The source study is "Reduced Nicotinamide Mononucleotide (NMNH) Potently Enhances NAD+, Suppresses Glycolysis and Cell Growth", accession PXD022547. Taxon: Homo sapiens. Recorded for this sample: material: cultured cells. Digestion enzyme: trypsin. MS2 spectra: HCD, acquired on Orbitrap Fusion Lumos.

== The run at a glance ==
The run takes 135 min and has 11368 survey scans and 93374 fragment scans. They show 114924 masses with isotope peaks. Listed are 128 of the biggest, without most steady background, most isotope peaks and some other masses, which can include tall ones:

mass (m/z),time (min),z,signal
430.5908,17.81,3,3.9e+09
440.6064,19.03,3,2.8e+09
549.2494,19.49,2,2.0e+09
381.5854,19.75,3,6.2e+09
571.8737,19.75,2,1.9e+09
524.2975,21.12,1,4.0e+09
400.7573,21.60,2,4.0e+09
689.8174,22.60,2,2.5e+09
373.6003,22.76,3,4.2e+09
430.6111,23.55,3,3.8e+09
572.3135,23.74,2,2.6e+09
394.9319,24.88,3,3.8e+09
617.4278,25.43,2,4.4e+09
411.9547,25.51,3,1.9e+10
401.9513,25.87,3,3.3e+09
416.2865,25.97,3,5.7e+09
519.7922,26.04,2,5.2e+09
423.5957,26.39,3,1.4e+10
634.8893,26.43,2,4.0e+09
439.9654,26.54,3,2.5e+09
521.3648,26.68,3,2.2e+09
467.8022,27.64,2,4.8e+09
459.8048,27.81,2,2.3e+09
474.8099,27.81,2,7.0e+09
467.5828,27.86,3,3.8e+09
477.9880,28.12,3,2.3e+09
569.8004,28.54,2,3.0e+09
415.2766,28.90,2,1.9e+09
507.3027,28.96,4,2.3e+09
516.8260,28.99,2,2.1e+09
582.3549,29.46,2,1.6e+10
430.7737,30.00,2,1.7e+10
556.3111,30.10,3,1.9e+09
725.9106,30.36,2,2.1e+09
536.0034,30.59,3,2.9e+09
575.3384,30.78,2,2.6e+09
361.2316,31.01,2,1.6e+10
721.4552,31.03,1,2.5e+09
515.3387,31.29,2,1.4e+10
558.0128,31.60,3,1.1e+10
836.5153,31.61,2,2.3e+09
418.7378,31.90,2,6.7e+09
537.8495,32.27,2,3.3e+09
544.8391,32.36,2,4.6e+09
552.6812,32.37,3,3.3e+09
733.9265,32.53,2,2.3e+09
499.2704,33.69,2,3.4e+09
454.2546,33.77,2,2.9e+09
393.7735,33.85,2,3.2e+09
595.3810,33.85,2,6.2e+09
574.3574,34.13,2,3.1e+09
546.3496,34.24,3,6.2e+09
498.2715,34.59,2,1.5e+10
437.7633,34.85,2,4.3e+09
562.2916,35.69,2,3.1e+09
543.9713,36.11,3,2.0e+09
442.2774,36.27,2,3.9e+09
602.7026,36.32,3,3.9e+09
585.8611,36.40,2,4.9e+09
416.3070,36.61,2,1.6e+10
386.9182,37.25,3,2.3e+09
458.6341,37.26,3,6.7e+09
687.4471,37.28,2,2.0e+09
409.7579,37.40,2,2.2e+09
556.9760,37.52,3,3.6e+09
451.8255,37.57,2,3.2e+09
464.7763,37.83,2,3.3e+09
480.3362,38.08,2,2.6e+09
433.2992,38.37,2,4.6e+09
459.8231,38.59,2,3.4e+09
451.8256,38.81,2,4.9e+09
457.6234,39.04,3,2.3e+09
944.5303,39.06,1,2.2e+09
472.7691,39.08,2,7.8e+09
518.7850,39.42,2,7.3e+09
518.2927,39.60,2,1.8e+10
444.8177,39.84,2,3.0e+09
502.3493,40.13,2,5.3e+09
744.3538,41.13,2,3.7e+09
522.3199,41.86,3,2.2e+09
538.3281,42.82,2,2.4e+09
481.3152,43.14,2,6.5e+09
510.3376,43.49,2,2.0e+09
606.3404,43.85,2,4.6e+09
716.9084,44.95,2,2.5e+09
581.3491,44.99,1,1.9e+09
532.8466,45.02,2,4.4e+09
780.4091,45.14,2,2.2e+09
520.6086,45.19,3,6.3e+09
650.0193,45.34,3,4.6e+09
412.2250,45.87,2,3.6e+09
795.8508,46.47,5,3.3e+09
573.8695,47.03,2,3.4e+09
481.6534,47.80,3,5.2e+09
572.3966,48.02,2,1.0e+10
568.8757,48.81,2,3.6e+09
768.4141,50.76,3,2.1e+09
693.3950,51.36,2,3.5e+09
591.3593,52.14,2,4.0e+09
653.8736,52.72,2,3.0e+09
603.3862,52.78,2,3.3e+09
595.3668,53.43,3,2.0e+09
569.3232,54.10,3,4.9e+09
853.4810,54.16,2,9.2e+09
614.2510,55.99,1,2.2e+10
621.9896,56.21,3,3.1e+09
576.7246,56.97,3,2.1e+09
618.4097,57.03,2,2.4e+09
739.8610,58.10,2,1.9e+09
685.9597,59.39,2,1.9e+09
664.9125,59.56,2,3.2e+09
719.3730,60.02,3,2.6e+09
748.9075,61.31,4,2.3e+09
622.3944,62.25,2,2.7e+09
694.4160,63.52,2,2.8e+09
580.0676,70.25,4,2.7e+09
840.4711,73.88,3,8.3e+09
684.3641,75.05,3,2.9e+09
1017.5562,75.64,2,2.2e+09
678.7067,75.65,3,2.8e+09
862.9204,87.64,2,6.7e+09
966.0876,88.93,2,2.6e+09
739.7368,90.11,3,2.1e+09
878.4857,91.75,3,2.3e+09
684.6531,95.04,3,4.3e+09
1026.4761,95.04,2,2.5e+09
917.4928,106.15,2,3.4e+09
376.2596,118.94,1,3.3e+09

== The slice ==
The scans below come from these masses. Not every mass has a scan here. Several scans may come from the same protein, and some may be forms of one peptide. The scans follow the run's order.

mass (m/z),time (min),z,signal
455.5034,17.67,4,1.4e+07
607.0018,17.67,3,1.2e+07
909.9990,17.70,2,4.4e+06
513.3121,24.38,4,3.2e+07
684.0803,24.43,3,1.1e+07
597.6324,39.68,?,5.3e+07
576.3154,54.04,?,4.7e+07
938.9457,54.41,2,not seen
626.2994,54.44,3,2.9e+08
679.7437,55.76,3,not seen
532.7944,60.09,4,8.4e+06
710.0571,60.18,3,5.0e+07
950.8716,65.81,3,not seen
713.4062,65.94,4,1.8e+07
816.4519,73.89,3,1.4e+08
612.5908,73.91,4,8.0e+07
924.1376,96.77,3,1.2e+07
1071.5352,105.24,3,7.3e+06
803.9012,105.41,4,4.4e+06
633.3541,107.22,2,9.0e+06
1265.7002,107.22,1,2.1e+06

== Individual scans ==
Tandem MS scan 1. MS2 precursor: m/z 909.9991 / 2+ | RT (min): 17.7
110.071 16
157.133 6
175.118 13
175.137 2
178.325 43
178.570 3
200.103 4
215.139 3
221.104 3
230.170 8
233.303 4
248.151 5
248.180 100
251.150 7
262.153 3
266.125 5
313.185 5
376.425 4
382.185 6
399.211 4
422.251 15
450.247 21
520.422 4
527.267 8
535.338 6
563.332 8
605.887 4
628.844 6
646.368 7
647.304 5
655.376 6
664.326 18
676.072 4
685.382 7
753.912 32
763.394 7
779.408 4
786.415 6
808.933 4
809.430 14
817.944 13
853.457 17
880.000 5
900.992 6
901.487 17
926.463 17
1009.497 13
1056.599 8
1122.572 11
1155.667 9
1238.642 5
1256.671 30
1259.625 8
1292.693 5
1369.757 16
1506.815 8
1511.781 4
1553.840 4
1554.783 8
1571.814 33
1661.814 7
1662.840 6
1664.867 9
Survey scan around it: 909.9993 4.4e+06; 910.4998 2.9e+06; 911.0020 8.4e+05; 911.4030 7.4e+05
Best match: (tmt)-LAQHITYVHQHSR
Certainty: firm, 99%
Peak annotations:
y1	175.118
y2	262.153
y3	399.211
y4	527.267
y5	664.326
y6	763.394
y7	926.463
b7	1056.599
b8	1155.667
y3-NH3	382.185
y5-NH3	647.304
y8-H2O	1009.497
y9-H2O	1122.572
y10-H2O	1259.625
prec-H2O(2+)	900.992
prec-NH3(2+)	901.487
AQHI internal	450.247
immonium H	110.071
whole tag	230.170

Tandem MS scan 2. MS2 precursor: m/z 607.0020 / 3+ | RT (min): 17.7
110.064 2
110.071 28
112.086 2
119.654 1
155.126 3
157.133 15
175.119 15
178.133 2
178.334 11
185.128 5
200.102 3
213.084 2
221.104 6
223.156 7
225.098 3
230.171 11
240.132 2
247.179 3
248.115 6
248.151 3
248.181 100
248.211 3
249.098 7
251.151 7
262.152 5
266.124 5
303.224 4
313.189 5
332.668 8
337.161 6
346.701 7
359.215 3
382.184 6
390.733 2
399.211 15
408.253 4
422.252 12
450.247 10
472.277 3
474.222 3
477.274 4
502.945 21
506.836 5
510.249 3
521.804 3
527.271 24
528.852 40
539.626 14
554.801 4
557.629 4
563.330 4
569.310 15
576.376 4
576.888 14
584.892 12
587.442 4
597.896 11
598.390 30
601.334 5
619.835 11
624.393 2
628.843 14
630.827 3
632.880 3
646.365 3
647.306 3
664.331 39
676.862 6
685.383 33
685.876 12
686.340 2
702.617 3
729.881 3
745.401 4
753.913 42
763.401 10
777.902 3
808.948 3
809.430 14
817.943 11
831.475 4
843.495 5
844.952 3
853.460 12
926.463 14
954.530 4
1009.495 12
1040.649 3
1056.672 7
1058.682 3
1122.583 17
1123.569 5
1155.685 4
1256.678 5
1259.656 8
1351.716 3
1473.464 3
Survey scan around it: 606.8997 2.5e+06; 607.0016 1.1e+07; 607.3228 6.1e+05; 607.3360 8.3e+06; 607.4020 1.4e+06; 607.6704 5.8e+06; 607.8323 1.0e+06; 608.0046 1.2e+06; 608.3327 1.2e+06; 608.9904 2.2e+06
The same neutral mass as scan 1, in a different charge state and at about the same time. The peaks in common include scan 1's b8, y1, y2, y3, y4, y5, y6 and y7.
Best match: (tmt)-LAQHITYVHQHSR
Certainty: firm, 99%
Peak annotations:
y1	175.119
y2	262.152
y3	399.211
y4	527.271
y5	664.331
y5(2+)	332.668
y6	763.401
y7	926.463
b8	1155.685
y3-NH3	382.184
y4-NH3	510.249
y5-NH3	647.306
y8-H2O	1009.495
y9-H2O	1122.583
y9-NH3	1123.569
prec-NH3(3+)	601.334
AQH internal	337.161
AQHI internal	450.247
ITYV internal	477.274
immonium H	110.071
immonium R-NH3	112.086
whole tag	230.171

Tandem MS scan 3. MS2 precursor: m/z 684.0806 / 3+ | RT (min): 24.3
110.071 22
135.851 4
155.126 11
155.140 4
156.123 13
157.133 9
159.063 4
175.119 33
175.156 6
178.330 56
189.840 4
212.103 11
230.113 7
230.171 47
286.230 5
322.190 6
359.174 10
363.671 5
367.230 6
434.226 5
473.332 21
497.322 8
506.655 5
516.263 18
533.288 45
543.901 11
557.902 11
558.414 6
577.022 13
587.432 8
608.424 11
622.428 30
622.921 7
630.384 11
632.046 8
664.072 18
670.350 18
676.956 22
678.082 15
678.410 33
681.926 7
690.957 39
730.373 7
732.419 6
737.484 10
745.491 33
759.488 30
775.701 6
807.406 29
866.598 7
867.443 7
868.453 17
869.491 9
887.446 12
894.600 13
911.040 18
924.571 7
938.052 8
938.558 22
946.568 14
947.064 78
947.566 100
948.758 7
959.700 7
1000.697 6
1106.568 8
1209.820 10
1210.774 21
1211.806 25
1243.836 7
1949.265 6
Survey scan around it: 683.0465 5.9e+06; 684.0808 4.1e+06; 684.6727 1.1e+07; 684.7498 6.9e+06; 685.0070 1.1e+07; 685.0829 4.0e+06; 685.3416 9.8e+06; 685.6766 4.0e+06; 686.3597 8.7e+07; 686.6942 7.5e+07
Best match: (tmt)-K(tmt)K(tmt)GIEHHPNFR
Certainty: firm, 99%
Peak annotations:
y1	175.119
y2	322.190
y4	533.288
y5	670.350
y6	807.406
y9	1106.568
y10(2+)	732.419
b1	587.432
b4(2+)	557.902
b5	1243.836
b5(2+)	622.428
b6(2+)	690.957
b7(2+)	759.488
b10(2+)	938.558
y4-NH3	516.263
prec-H2O(3+)	678.082
prec-NH3(3+)	678.410
PNF internal	359.174
immonium H	110.071
whole tag	230.171

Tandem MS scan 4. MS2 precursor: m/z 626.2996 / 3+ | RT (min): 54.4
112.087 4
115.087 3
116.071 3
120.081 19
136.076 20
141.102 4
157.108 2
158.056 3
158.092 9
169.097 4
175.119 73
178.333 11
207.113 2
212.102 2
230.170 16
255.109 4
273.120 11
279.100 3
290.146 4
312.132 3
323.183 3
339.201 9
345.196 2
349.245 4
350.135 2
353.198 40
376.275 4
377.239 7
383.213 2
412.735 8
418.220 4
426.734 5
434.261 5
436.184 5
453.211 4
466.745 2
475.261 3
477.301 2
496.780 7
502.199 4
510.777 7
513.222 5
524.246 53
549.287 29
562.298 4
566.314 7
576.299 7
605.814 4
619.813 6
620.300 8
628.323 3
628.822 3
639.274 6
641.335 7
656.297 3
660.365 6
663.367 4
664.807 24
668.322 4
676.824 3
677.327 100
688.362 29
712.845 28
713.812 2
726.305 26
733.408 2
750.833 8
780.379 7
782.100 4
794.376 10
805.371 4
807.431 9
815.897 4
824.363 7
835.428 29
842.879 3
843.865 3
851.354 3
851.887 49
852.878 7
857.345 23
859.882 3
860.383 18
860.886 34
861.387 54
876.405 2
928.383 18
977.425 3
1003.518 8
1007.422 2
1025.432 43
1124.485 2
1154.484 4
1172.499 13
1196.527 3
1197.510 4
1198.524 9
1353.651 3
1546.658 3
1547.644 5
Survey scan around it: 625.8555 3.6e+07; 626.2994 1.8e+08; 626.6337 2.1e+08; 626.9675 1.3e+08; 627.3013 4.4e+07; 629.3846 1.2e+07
Best match: (tmt)-FGDRFPAMSDAYDR
Certainty: firm, 99%
Peak annotations:
y1	175.119
y2	290.146
y3	453.211
y4	524.246
y5	639.274
y6	726.305
y7	857.345
y8	928.383
y9	1025.432
y9(2+)	513.222
y10	1172.499
y11(2+)	664.807
y13(2+)	750.833
b1	377.239
b2	434.261
b3	549.287
b4(2+)	353.198
b5(2+)	426.734
b6(2+)	475.261
b7(2+)	510.777
b8(2+)	576.299
b9(2+)	619.813
b10	1353.651
b10(2+)	677.327
b11(2+)	712.845
b12(2+)	794.376
b13(2+)	851.887
y1-H2O	157.108
y1-NH3	158.092
y2-NH3	273.120
y3-NH3	436.184
y9-H2O	1007.422
y10-H2O	1154.484
y11-NH3(2+)	656.297
y12-NH3(2+)	713.812
b4-NH3	688.362
b5-NH3	835.428
b5-NH3(2+)	418.220
b6-NH3(2+)	466.745
b7-NH3	1003.518
b10-H2O(2+)	668.322
b13-H2O(2+)	842.879
a1	349.245
prec-H2O(3+)	620.300
PA-CO internal	141.102
PA internal	169.097
YD internal	279.100
DAY internal	350.135
PAMSD internal	502.199
immonium R-NH3	112.087
immonium F	120.081
immonium Y	136.076
whole tag	230.170

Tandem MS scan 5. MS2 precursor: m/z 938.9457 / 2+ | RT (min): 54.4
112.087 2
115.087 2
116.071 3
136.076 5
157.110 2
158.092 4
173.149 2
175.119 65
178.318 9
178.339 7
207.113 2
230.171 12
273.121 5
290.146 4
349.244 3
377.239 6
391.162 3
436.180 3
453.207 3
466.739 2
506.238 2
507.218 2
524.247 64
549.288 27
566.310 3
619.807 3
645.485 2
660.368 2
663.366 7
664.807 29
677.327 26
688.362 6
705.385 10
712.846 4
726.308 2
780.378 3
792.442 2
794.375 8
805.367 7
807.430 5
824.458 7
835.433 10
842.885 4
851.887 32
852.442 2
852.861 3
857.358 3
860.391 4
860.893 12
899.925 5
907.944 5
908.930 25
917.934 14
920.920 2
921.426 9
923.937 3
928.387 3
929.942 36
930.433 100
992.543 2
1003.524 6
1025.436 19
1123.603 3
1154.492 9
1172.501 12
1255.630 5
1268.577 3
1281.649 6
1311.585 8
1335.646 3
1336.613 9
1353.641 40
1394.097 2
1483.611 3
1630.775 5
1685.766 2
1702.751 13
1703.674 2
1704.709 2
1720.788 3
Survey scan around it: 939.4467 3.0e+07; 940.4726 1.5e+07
The same neutral mass as scan 4, at another charge and at about the same time. The peaks in common include scan 4's y3, y4, y6, y7, y8, y9, y10 and y11(2+).
Best match: (tmt)-FGDRFPAMSDAYDR
Certainty: firm, 99%
Peak annotations:
y1	175.119
y2	290.146
y3	453.207
y4	524.247
y6	726.308
y7	857.358
y8	928.387
y9	1025.436
y10	1172.501
y11(2+)	664.807
b1	377.239
b3	549.288
b4	705.385
b5	852.442
b9(2+)	619.807
b10	1353.641
b10(2+)	677.327
b11(2+)	712.846
b12(2+)	794.375
b13	1702.751
b13(2+)	851.887
y1-H2O	157.110
y1-NH3	158.092
y2-NH3	273.121
y3-NH3	436.180
y4-H2O	506.238
y4-NH3	507.218
y10-H2O	1154.492
y11-NH3	1311.585
y13-NH3	1483.611
b4-NH3	688.362
b5-NH3	835.433
b7-NH3	1003.524
b10-H2O	1335.646
b10-NH3	1336.613
b13-NH3	1685.766
b13-H2O(2+)	842.885
a1	349.244
a5	824.458
prec-H2O(2+)	929.942
prec-NH3(2+)	930.433
immonium R-NH3	112.087
immonium Y	136.076
whole tag	230.171

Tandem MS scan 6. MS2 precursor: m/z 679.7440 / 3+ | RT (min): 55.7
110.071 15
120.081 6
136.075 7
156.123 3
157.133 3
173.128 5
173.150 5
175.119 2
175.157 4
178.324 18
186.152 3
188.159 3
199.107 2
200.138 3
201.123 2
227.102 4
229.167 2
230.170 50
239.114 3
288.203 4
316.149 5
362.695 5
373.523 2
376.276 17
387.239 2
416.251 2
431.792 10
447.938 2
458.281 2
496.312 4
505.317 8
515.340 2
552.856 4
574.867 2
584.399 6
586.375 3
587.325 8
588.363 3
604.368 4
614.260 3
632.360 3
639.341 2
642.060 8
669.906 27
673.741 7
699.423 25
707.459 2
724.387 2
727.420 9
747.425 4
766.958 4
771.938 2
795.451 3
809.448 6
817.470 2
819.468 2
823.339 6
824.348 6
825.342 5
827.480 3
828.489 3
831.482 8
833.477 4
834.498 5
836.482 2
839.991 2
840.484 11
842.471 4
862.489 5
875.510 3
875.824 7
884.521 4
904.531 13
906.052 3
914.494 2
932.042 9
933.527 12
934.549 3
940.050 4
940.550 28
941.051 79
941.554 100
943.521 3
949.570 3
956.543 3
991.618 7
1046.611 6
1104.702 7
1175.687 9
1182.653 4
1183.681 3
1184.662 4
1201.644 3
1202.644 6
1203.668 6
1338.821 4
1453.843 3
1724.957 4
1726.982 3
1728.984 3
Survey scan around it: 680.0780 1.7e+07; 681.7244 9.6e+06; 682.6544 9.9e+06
Best match: (ac)-ALK(tmt)DYALEK(tmt)EK(tmt)
Certainty: firm, 99%
Peak annotations:
y1	376.276
y2	505.317
y3(2+)	431.792
y4	991.618
y4(2+)	496.312
y5	1104.702
y5(2+)	552.856
y7(2+)	669.906
y8	1453.843
y8(2+)	727.420
y9(2+)	906.052
y9(3+)	604.368
y10(3+)	642.060
b3	584.399
b4	699.423
b5	862.489
b6	933.527
b7	1046.611
b9(2+)	766.958
b10(2+)	831.482
a5	834.498
prec-H2O(3+)	673.741
LK(tmt)D internal	586.375
immonium Y	136.075
whole tag	230.170

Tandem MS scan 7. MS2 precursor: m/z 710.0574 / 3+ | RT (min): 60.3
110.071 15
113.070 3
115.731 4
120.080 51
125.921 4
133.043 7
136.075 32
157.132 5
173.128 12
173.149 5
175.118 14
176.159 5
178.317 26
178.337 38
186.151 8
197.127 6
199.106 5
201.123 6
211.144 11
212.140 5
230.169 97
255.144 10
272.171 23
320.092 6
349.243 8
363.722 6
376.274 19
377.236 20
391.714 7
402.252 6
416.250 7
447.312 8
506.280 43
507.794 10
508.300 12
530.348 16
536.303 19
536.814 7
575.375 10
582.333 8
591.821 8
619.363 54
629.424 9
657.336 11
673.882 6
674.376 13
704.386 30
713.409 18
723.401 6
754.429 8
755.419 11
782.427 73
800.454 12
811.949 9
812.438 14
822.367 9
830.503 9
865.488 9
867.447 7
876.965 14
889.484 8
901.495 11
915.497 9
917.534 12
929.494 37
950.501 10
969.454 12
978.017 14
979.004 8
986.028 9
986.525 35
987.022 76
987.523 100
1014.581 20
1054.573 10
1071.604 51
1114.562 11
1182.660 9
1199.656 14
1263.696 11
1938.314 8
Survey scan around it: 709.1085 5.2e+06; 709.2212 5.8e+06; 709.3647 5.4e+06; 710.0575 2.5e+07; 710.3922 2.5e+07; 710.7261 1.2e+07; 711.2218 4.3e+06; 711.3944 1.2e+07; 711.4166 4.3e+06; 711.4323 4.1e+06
Best match: (tmt)-FELYFQGPSSNK(tmt)PR
Certainty: firm, 99%
Peak annotations:
y1	175.118
y2	272.171
y3	629.424
y5	830.503
y6	917.534
y7	1014.581
y7(2+)	507.794
y8	1071.604
y8(2+)	536.303
y9	1199.656
y10(2+)	673.882
y12(2+)	811.949
b1	377.236
b2	506.280
b3	619.363
b4	782.427
b5	929.494
b7	1114.562
y2-NH3	255.144
y4-NH3(2+)	363.722
y8-NH3	1054.573
y9-NH3(2+)	591.821
y13-H2O(2+)	867.447
a1	349.243
a4	754.429
a5	901.495
prec-NH3(3+)	704.386
immonium F	120.080
immonium Y	136.075
whole tag	230.169
y7(2+)+i	508.300

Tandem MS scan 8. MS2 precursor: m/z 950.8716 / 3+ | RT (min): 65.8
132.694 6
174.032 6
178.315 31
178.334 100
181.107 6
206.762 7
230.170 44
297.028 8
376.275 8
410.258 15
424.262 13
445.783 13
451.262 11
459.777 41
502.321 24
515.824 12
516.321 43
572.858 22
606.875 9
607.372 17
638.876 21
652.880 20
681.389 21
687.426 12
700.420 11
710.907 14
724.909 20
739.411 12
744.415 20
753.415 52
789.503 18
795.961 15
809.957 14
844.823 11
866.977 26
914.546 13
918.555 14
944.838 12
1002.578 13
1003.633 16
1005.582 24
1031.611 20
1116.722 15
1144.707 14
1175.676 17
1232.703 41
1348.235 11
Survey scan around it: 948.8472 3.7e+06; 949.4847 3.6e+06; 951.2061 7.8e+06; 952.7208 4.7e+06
Best match: (tmt)-HRPQVAIIC(cam)GSGLGGLTDK(tmt)LTQA
Certainty: firm, 99%
Peak annotations:
y5	789.503
y7	1005.582
y9	1175.676
y10	1232.703
b5(2+)	424.262
b6	918.555
b6(2+)	459.777
b7(2+)	516.321
b8	1144.707
b8(2+)	572.858
b9(2+)	652.880
b10(2+)	681.389
b11(2+)	724.909
b12(2+)	753.415
b13(2+)	809.957
b15(2+)	866.977
b6-NH3(2+)	451.262
b12-H2O(2+)	744.415
a8	1116.722
LTDK(tmt) internal	687.426
whole tag	230.170

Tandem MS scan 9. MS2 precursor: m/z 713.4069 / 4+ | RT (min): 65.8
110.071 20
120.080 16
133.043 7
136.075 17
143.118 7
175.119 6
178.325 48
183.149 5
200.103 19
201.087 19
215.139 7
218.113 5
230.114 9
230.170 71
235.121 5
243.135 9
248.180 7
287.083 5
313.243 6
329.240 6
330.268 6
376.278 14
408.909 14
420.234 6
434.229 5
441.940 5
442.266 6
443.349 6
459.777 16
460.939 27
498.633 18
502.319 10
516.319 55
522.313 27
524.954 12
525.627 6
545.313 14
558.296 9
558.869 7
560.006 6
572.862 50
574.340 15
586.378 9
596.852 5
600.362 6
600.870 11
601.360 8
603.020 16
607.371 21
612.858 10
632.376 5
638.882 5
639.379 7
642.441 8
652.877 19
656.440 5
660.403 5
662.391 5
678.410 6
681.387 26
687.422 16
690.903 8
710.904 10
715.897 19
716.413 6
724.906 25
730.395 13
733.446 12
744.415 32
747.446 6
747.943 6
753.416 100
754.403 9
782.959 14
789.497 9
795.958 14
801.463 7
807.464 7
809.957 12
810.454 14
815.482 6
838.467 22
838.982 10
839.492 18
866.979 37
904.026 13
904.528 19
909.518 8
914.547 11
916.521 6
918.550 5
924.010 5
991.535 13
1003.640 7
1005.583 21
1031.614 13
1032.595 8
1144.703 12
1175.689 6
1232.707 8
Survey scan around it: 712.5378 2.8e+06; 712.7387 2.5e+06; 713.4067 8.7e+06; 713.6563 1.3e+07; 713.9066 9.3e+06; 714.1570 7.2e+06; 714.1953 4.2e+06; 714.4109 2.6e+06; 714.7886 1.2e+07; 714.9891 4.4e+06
The same neutral mass as scan 8, in a different charge state and at about the same time. Shared peaks include that scan's b11(2+), b12(2+), b13(2+), b15(2+), y5, y7, y9 and y10.
Best match: (tmt)-HRPQVAIIC(cam)GSGLGGLTDK(tmt)LTQA
Certainty: firm, 99%
Peak annotations:
y2	218.113
y5	789.497
y6	904.528
y7	1005.583
y9	1175.689
y10	1232.707
b6	918.550
b6(2+)	459.777
b7(2+)	516.319
b8	1144.703
b8(2+)	572.862
b9(2+)	652.877
b10(2+)	681.387
b11(2+)	724.906
b12(2+)	753.416
b13(2+)	809.957
b14(2+)	838.467
b15(2+)	866.979
y2-H2O	200.103
y2-NH3	201.087
b11-H2O(2+)	715.897
b12-H2O(2+)	744.415
TDK(tmt) internal	574.340
DK(tmt)L internal	586.378
LTDK(tmt) internal	687.422
immonium H	110.071
immonium C(cam)	133.043
whole tag	230.170
b13(2+)+i	810.454

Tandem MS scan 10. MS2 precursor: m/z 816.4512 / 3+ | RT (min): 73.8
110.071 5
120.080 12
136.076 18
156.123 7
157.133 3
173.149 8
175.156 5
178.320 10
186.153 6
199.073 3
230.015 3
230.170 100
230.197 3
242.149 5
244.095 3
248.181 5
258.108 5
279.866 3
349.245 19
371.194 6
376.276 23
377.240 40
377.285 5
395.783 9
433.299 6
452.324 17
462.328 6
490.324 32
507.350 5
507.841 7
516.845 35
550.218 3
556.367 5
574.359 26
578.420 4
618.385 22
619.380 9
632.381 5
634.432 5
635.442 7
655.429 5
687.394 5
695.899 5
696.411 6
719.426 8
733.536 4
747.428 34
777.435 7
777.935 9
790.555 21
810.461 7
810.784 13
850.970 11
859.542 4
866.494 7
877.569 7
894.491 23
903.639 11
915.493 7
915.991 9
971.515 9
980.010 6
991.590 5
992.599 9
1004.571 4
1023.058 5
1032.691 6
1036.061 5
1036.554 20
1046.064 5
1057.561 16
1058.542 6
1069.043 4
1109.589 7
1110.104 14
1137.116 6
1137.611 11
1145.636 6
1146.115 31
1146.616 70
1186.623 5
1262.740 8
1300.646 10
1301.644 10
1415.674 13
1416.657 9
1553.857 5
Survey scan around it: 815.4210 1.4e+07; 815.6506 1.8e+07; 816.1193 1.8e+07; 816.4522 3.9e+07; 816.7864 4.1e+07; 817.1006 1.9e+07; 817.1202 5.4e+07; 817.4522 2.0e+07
Best match: (tmt)-FLQEFYQDDELGK(tmt)K(tmt)
Certainty: firm, 99%
Peak annotations:
y1	376.276
y2	733.536
y3	790.555
y3(2+)	395.783
y4	903.639
y4(2+)	452.324
y5	1032.691
y5(2+)	516.845
y6(2+)	574.359
y7	1262.740
y8(2+)	695.899
y9	1553.857
y9(2+)	777.435
y10(2+)	850.970
y11(2+)	915.493
y13(2+)	1036.061
b1	377.240
b2	490.324
b3	618.385
b4	747.428
b5	894.491
b6	1057.561
b8	1300.646
b9	1415.674
b13(2+)	1036.554
y5-H2O(2+)	507.841
y8-NH3(2+)	687.394
a1	349.245
a2	462.328
a4	719.426
a5	866.494
prec-H2O(3+)	810.461
prec-NH3(3+)	810.784
LQ internal	242.149
QD internal	244.095
QE internal	258.108
LQE internal	371.194
immonium F	120.080
immonium Y	136.076
whole tag	230.170
y9(2+)+i	777.935
y11(2+)+i	915.991
b8+i	1301.644

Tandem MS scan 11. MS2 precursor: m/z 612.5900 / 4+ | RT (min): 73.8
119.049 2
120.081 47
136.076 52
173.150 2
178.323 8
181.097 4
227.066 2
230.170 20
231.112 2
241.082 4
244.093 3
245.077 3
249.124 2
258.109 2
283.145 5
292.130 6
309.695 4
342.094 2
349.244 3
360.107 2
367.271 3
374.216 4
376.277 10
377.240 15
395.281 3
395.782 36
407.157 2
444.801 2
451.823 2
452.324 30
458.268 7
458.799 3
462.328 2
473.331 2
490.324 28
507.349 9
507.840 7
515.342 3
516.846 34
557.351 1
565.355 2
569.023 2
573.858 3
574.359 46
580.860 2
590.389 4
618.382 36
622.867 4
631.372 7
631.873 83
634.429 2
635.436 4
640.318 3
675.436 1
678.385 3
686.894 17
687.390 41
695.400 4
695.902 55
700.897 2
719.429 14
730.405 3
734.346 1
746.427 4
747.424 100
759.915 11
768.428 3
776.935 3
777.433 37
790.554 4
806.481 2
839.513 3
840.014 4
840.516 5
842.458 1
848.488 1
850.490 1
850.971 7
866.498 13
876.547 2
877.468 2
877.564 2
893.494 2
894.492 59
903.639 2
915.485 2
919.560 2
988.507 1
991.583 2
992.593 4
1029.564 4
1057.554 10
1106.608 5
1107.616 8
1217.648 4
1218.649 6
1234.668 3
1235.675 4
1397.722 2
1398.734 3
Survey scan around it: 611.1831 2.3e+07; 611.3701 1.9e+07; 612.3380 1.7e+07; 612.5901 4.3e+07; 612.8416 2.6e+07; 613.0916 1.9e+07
The same neutral mass as scan 10, at another charge and at about the same time. Shared peaks include scan 10's y4, y4(2+), y5(2+), y6(2+), y8(2+), y9(2+), y10(2+) and y11(2+).
Best match: (tmt)-FLQEFYQDDELGK(tmt)K(tmt)
Certainty: firm, 99%
Peak annotations:
y1	376.277
y2(2+)	367.271
y3	790.554
y3(2+)	395.782
y4	903.639
y4(2+)	452.324
y5(2+)	516.846
y6(2+)	574.359
y7(2+)	631.873
y8(2+)	695.902
y9(2+)	777.433
y10(2+)	850.971
y11(2+)	915.485
b1	377.240
b2	490.324
b3	618.382
b4	747.424
b5	894.492
b6	1057.554
y5-H2O(2+)	507.840
y6-H2O(2+)	565.355
y7-H2O(2+)	622.867
y8-H2O(2+)	686.894
y8-NH3(2+)	687.390
y9-H2O(2+)	768.428
y10-NH3(2+)	842.458
b4-NH3	730.405
b5-NH3	877.468
a1	349.244
a2	462.328
a3	590.389
a4	719.429
a5	866.498
a6	1029.564
DE-H2O internal	227.066
QD internal	244.093
DE internal	245.077
QE internal	258.109
YQ internal	292.130
DDE-H2O internal	342.094
DDE internal	360.107
YQD internal	407.157
immonium F	120.081
immonium Y	136.076
whole tag	230.170

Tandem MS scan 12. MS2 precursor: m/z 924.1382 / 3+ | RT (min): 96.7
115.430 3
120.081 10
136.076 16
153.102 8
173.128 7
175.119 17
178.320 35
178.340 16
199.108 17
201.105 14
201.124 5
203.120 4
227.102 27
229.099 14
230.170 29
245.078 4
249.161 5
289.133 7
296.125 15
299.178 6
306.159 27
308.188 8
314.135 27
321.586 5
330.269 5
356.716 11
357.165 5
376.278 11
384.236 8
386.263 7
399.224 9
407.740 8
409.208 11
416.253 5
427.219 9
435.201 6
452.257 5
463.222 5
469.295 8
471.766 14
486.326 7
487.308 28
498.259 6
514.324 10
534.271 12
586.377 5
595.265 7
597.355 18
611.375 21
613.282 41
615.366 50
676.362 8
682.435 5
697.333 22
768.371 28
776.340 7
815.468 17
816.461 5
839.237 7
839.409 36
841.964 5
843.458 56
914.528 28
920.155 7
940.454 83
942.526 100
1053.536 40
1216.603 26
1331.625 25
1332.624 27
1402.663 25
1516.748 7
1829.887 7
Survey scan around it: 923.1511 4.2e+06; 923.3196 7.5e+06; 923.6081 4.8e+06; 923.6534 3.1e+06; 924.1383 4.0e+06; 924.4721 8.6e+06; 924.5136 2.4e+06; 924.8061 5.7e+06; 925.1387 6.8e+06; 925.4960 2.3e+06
Best match: EK(tmt)QPMVPESLADYITAAYVEMR
Certainty: firm, 99%
Peak annotations:
y1	175.119
y2	306.159
y3	435.201
y4	534.271
y5	697.333
y6	768.371
y7	839.409
y8	940.454
y9	1053.536
y10	1216.603
y11	1331.625
y12	1402.663
b2	487.308
b3	615.366
b3(2+)	308.188
b4(2+)	356.716
b5	843.458
b6	942.526
b6(2+)	471.766
y2-NH3	289.133
b2-H2O	469.295
b3-H2O	597.355
b3-H2O(2+)	299.178
b10-NH3(2+)	676.362
a5	815.468
a6	914.528
SL-CO internal	173.128
PE-CO internal	199.108
PM-CO internal	201.105
SL internal	201.124
PE internal	227.102
PM internal	229.099
PES-H2O internal	296.125
PES internal	314.135
PESL internal	427.219
LADY internal	463.222
K(tmt)Q internal	486.326
PESLA internal	498.259
PESLAD internal	613.282
immonium Y	136.076
whole tag	230.170
y11+i	1332.624

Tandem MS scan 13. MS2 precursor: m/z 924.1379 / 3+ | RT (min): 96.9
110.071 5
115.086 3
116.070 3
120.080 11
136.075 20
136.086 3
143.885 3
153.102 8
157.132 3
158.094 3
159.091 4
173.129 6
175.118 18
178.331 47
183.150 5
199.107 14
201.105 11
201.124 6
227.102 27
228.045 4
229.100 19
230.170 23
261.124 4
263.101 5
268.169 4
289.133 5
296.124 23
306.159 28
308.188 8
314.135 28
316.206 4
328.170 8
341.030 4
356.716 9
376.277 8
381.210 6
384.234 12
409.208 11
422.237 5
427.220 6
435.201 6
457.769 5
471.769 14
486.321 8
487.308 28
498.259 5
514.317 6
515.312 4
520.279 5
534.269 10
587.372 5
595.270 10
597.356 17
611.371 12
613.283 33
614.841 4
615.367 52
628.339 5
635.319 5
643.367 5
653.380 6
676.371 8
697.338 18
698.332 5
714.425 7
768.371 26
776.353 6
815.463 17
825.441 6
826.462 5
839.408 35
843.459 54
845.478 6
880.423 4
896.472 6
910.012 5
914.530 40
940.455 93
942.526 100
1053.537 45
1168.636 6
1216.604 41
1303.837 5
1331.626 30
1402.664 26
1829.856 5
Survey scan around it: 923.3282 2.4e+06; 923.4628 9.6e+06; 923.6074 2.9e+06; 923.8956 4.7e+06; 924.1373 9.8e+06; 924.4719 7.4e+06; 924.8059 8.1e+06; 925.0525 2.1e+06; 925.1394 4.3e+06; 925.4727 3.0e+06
The same precursor as scan 12 and at about the same time. Recurring here: that scan's y5, y6, y7, y8, y9, y10, y11 and y12.
Best match: EK(tmt)QPMVPESLADYITAAYVEMR
Certainty: firm, 99%
Peak annotations:
y1	175.118
y2	306.159
y3	435.201
y4	534.269
y5	697.338
y6	768.371
y7	839.408
y8	940.455
y9	1053.537
y10	1216.604
y11	1331.626
y12	1402.664
b2	487.308
b3	615.367
b3(2+)	308.188
b4(2+)	356.716
b5	843.459
b5(2+)	422.237
b6	942.526
b6(2+)	471.769
b8	1168.636
b9(2+)	628.339
y1-NH3	158.094
y2-NH3	289.133
b3-H2O	597.356
b5-H2O	825.441
a3	587.372
a5	815.463
a6	914.530
SL-CO internal	173.129
PE-CO internal	199.107
PM-CO internal	201.105
SL internal	201.124
PE internal	227.102
PM internal	229.100
PES-H2O internal	296.124
PES internal	314.135
PMV internal	328.170
PESL internal	427.220
K(tmt)Q internal	486.321
PESLA internal	498.259
PESLAD internal	613.283
immonium Y	136.075
whole tag	230.170

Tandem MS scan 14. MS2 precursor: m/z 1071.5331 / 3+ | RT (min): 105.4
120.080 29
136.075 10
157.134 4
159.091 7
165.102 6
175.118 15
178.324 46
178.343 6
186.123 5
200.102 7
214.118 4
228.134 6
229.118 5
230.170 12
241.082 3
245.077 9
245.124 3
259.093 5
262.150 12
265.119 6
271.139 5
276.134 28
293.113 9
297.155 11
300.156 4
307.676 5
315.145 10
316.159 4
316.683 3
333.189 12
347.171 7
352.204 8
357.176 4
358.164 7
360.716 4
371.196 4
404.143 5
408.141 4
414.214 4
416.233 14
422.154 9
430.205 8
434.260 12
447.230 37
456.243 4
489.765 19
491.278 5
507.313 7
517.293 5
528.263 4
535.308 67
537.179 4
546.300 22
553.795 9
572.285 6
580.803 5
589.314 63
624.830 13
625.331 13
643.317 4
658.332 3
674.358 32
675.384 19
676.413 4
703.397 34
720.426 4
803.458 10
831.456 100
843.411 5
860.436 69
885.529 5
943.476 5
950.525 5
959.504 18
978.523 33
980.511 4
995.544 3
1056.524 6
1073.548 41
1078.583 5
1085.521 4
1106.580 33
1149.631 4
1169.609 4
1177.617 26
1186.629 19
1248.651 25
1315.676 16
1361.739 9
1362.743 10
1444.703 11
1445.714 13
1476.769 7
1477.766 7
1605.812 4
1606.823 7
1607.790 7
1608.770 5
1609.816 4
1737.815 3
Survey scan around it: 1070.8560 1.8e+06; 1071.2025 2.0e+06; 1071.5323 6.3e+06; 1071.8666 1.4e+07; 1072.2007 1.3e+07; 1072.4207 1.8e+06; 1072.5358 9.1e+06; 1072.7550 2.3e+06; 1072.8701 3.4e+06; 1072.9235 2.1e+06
Best match: (tmt)-GFTPAQFQAALDEYEELNVWQVNASR
Certainty: firm, 99%
Peak annotations:
y1	175.118
y2	262.150
y3	333.189
y4	447.230
y5	546.300
y6	674.358
y7	860.436
y8	959.504
y9	1073.548
y10	1186.629
y11	1315.676
y12	1444.703
y13	1607.790
b2	434.260
b3	535.308
b5	703.397
b6	831.456
b7	978.523
b8	1106.580
b9	1177.617
b10	1248.651
b11	1361.739
b12	1476.769
b13	1605.812
y2-NH3	245.124
y3-NH3	316.159
y4-NH3	430.205
y7-NH3	843.411
y9-NH3	1056.524
y10-NH3	1169.609
b3-H2O	517.293
a3	507.313
a6	803.458
a7	950.525
a8	1078.583
a9	1149.631
NV-CO internal	186.123
AQ internal	200.102
NV internal	214.118
LN internal	228.134
LD internal	229.118
EE-H2O internal	241.082
DE internal	245.077
EE internal	259.093
EY-CO internal	265.119
QAA internal	271.139
QF internal	276.134
EY internal	293.113
PAQ internal	297.155
ALD internal	300.156
WQ internal	315.145
AQF internal	347.171
ELN internal	357.176
EYE-H2O internal	404.143
DEY internal	408.141
VWQ internal	414.214
EYE internal	422.154
ELNV internal	456.243
DEYE internal	537.179
PAQFQ internal	572.285
PAQFQA internal	643.317
immonium F	120.080
immonium Y	136.075
immonium W	159.091
whole tag	230.170
b11+i	1362.743
y12+i	1445.714
b12+i	1477.766
b13+i	1606.823

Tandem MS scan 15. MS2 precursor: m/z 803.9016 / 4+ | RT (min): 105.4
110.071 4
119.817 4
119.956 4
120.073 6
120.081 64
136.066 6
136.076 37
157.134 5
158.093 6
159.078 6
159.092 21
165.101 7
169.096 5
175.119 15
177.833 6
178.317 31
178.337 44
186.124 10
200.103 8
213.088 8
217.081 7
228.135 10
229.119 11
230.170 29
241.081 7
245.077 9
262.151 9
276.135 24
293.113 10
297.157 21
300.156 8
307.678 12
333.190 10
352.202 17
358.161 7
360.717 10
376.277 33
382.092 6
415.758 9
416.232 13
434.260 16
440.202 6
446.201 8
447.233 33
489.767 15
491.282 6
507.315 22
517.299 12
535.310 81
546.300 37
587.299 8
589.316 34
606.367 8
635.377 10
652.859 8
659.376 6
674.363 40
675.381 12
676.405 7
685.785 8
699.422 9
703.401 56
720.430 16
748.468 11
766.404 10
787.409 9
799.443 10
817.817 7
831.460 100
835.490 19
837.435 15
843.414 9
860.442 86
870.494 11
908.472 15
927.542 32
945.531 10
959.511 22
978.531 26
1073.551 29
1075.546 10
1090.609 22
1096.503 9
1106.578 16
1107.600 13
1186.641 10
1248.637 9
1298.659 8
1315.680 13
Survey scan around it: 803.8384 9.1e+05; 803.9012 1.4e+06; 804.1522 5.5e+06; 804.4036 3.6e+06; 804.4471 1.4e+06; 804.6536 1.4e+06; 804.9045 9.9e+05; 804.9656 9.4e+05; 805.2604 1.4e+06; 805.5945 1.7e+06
Same neutral mass as scan 14, in a different charge state and at about the same time. The peaks in common include that scan's y4, y5, y6, y7, y8, y9, y10 and y11.
Best match: (tmt)-GFTPAQFQAALDEYEELNVWQVNASR
Certainty: firm, 99%
Peak annotations:
y1	175.119
y2	262.151
y3	333.190
y4	447.233
y5	546.300
y6	674.363
y7	860.442
y8	959.511
y9	1073.551
y10	1186.641
y11	1315.680
b2	434.260
b3	535.310
b5	703.401
b6	831.460
b7	978.531
b8	1106.578
y1-NH3	158.093
y7-NH3	843.414
y11-NH3	1298.659
b3-H2O	517.299
a3	507.315
AS internal	159.078
PA internal	169.096
AQ internal	200.103
DE-CO internal	217.081
LN internal	228.135
LD internal	229.119
DE internal	245.077
QF internal	276.135
EY internal	293.113
PAQ internal	297.157
ALD internal	300.156
LDE internal	358.161
immonium F	120.081
immonium Y	136.076
immonium W	159.092
whole tag	230.170
Probable co-eluting peptide: (tmt)-LQEVLDYLTNSASLQMK(tmt) (3+, m/z 804.45): y1 376.277, y3 635.377, y4 748.468, y5 835.490, b6 927.542, b7 1090.609

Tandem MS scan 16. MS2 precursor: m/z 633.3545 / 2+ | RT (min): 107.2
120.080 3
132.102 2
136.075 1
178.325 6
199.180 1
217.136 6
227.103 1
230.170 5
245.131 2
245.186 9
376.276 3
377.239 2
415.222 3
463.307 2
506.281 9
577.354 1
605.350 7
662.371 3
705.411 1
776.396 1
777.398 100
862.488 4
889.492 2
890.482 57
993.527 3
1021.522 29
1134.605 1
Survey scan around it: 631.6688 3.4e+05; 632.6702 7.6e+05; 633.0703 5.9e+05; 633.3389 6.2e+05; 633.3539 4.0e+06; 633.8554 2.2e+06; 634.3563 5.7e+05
Best match: (tmt)-FEVGDIMLI
Certainty: firm, 99%
Peak annotations:
y1	132.102
y2	245.186
b1	377.239
b2	506.281
b3	605.350
b4	662.371
b5	777.398
b6	890.482
b7	1021.522
b8	1134.605
a3	577.354
a6	862.488
a7	993.527
IM-CO internal	217.136
IM internal	245.131
immonium F	120.080
whole tag	230.170

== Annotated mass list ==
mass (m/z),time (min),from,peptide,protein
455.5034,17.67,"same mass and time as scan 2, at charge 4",(tmt)-LAQHITYVHQHSR,MCM7
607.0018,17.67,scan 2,(tmt)-LAQHITYVHQHSR,MCM7
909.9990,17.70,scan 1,(tmt)-LAQHITYVHQHSR,MCM7
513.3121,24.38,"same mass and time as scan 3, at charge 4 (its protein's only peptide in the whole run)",(tmt)-K(tmt)K(tmt)GIEHHPNFR,GNE (rests on one peptide)
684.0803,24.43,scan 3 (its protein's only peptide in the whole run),(tmt)-K(tmt)K(tmt)GIEHHPNFR,GNE (rests on one peptide)
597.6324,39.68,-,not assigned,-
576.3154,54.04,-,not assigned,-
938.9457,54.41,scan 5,(tmt)-FGDRFPAMSDAYDR,PNP
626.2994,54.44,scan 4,(tmt)-FGDRFPAMSDAYDR,PNP
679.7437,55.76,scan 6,(ac)-ALK(tmt)DYALEK(tmt)EK(tmt),MCM7
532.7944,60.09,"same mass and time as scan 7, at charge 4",(tmt)-FELYFQGPSSNK(tmt)PR,MCM7
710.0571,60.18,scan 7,(tmt)-FELYFQGPSSNK(tmt)PR,MCM7
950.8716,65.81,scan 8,(tmt)-HRPQVAIIC(cam)GSGLGGLTDK(tmt)LTQA,PNP
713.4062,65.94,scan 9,(tmt)-HRPQVAIIC(cam)GSGLGGLTDK(tmt)LTQA,PNP
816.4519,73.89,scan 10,(tmt)-FLQEFYQDDELGK(tmt)K(tmt),MCM7
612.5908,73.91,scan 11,(tmt)-FLQEFYQDDELGK(tmt)K(tmt),MCM7
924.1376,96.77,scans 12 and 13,EK(tmt)QPMVPESLADYITAAYVEMR,MCM7
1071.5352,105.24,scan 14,(tmt)-GFTPAQFQAALDEYEELNVWQVNASR,MCM7
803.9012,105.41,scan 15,(tmt)-GFTPAQFQAALDEYEELNVWQVNASR,MCM7
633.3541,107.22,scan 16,(tmt)-FEVGDIMLI,PNP
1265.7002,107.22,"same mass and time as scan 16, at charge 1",(tmt)-FEVGDIMLI,PNP

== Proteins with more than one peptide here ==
- Scans 1, 2, 6, 7, 10, 11, 12, 13, 14 and 15: 6 peptides of DNA replication licensing factor MCM7 (MCM7, P33993). These scans cover residues 2-12, 16-29, 134-147, 533-545, 568-589 and 688-713 of its 719 residues.
- Scans 4, 5, 8, 9 and 16: 3 peptides of Purine nucleoside phosphorylase (PNP, P00491). These scans cover residues 23-45, 124-132 and 155-168 of its 289 residues.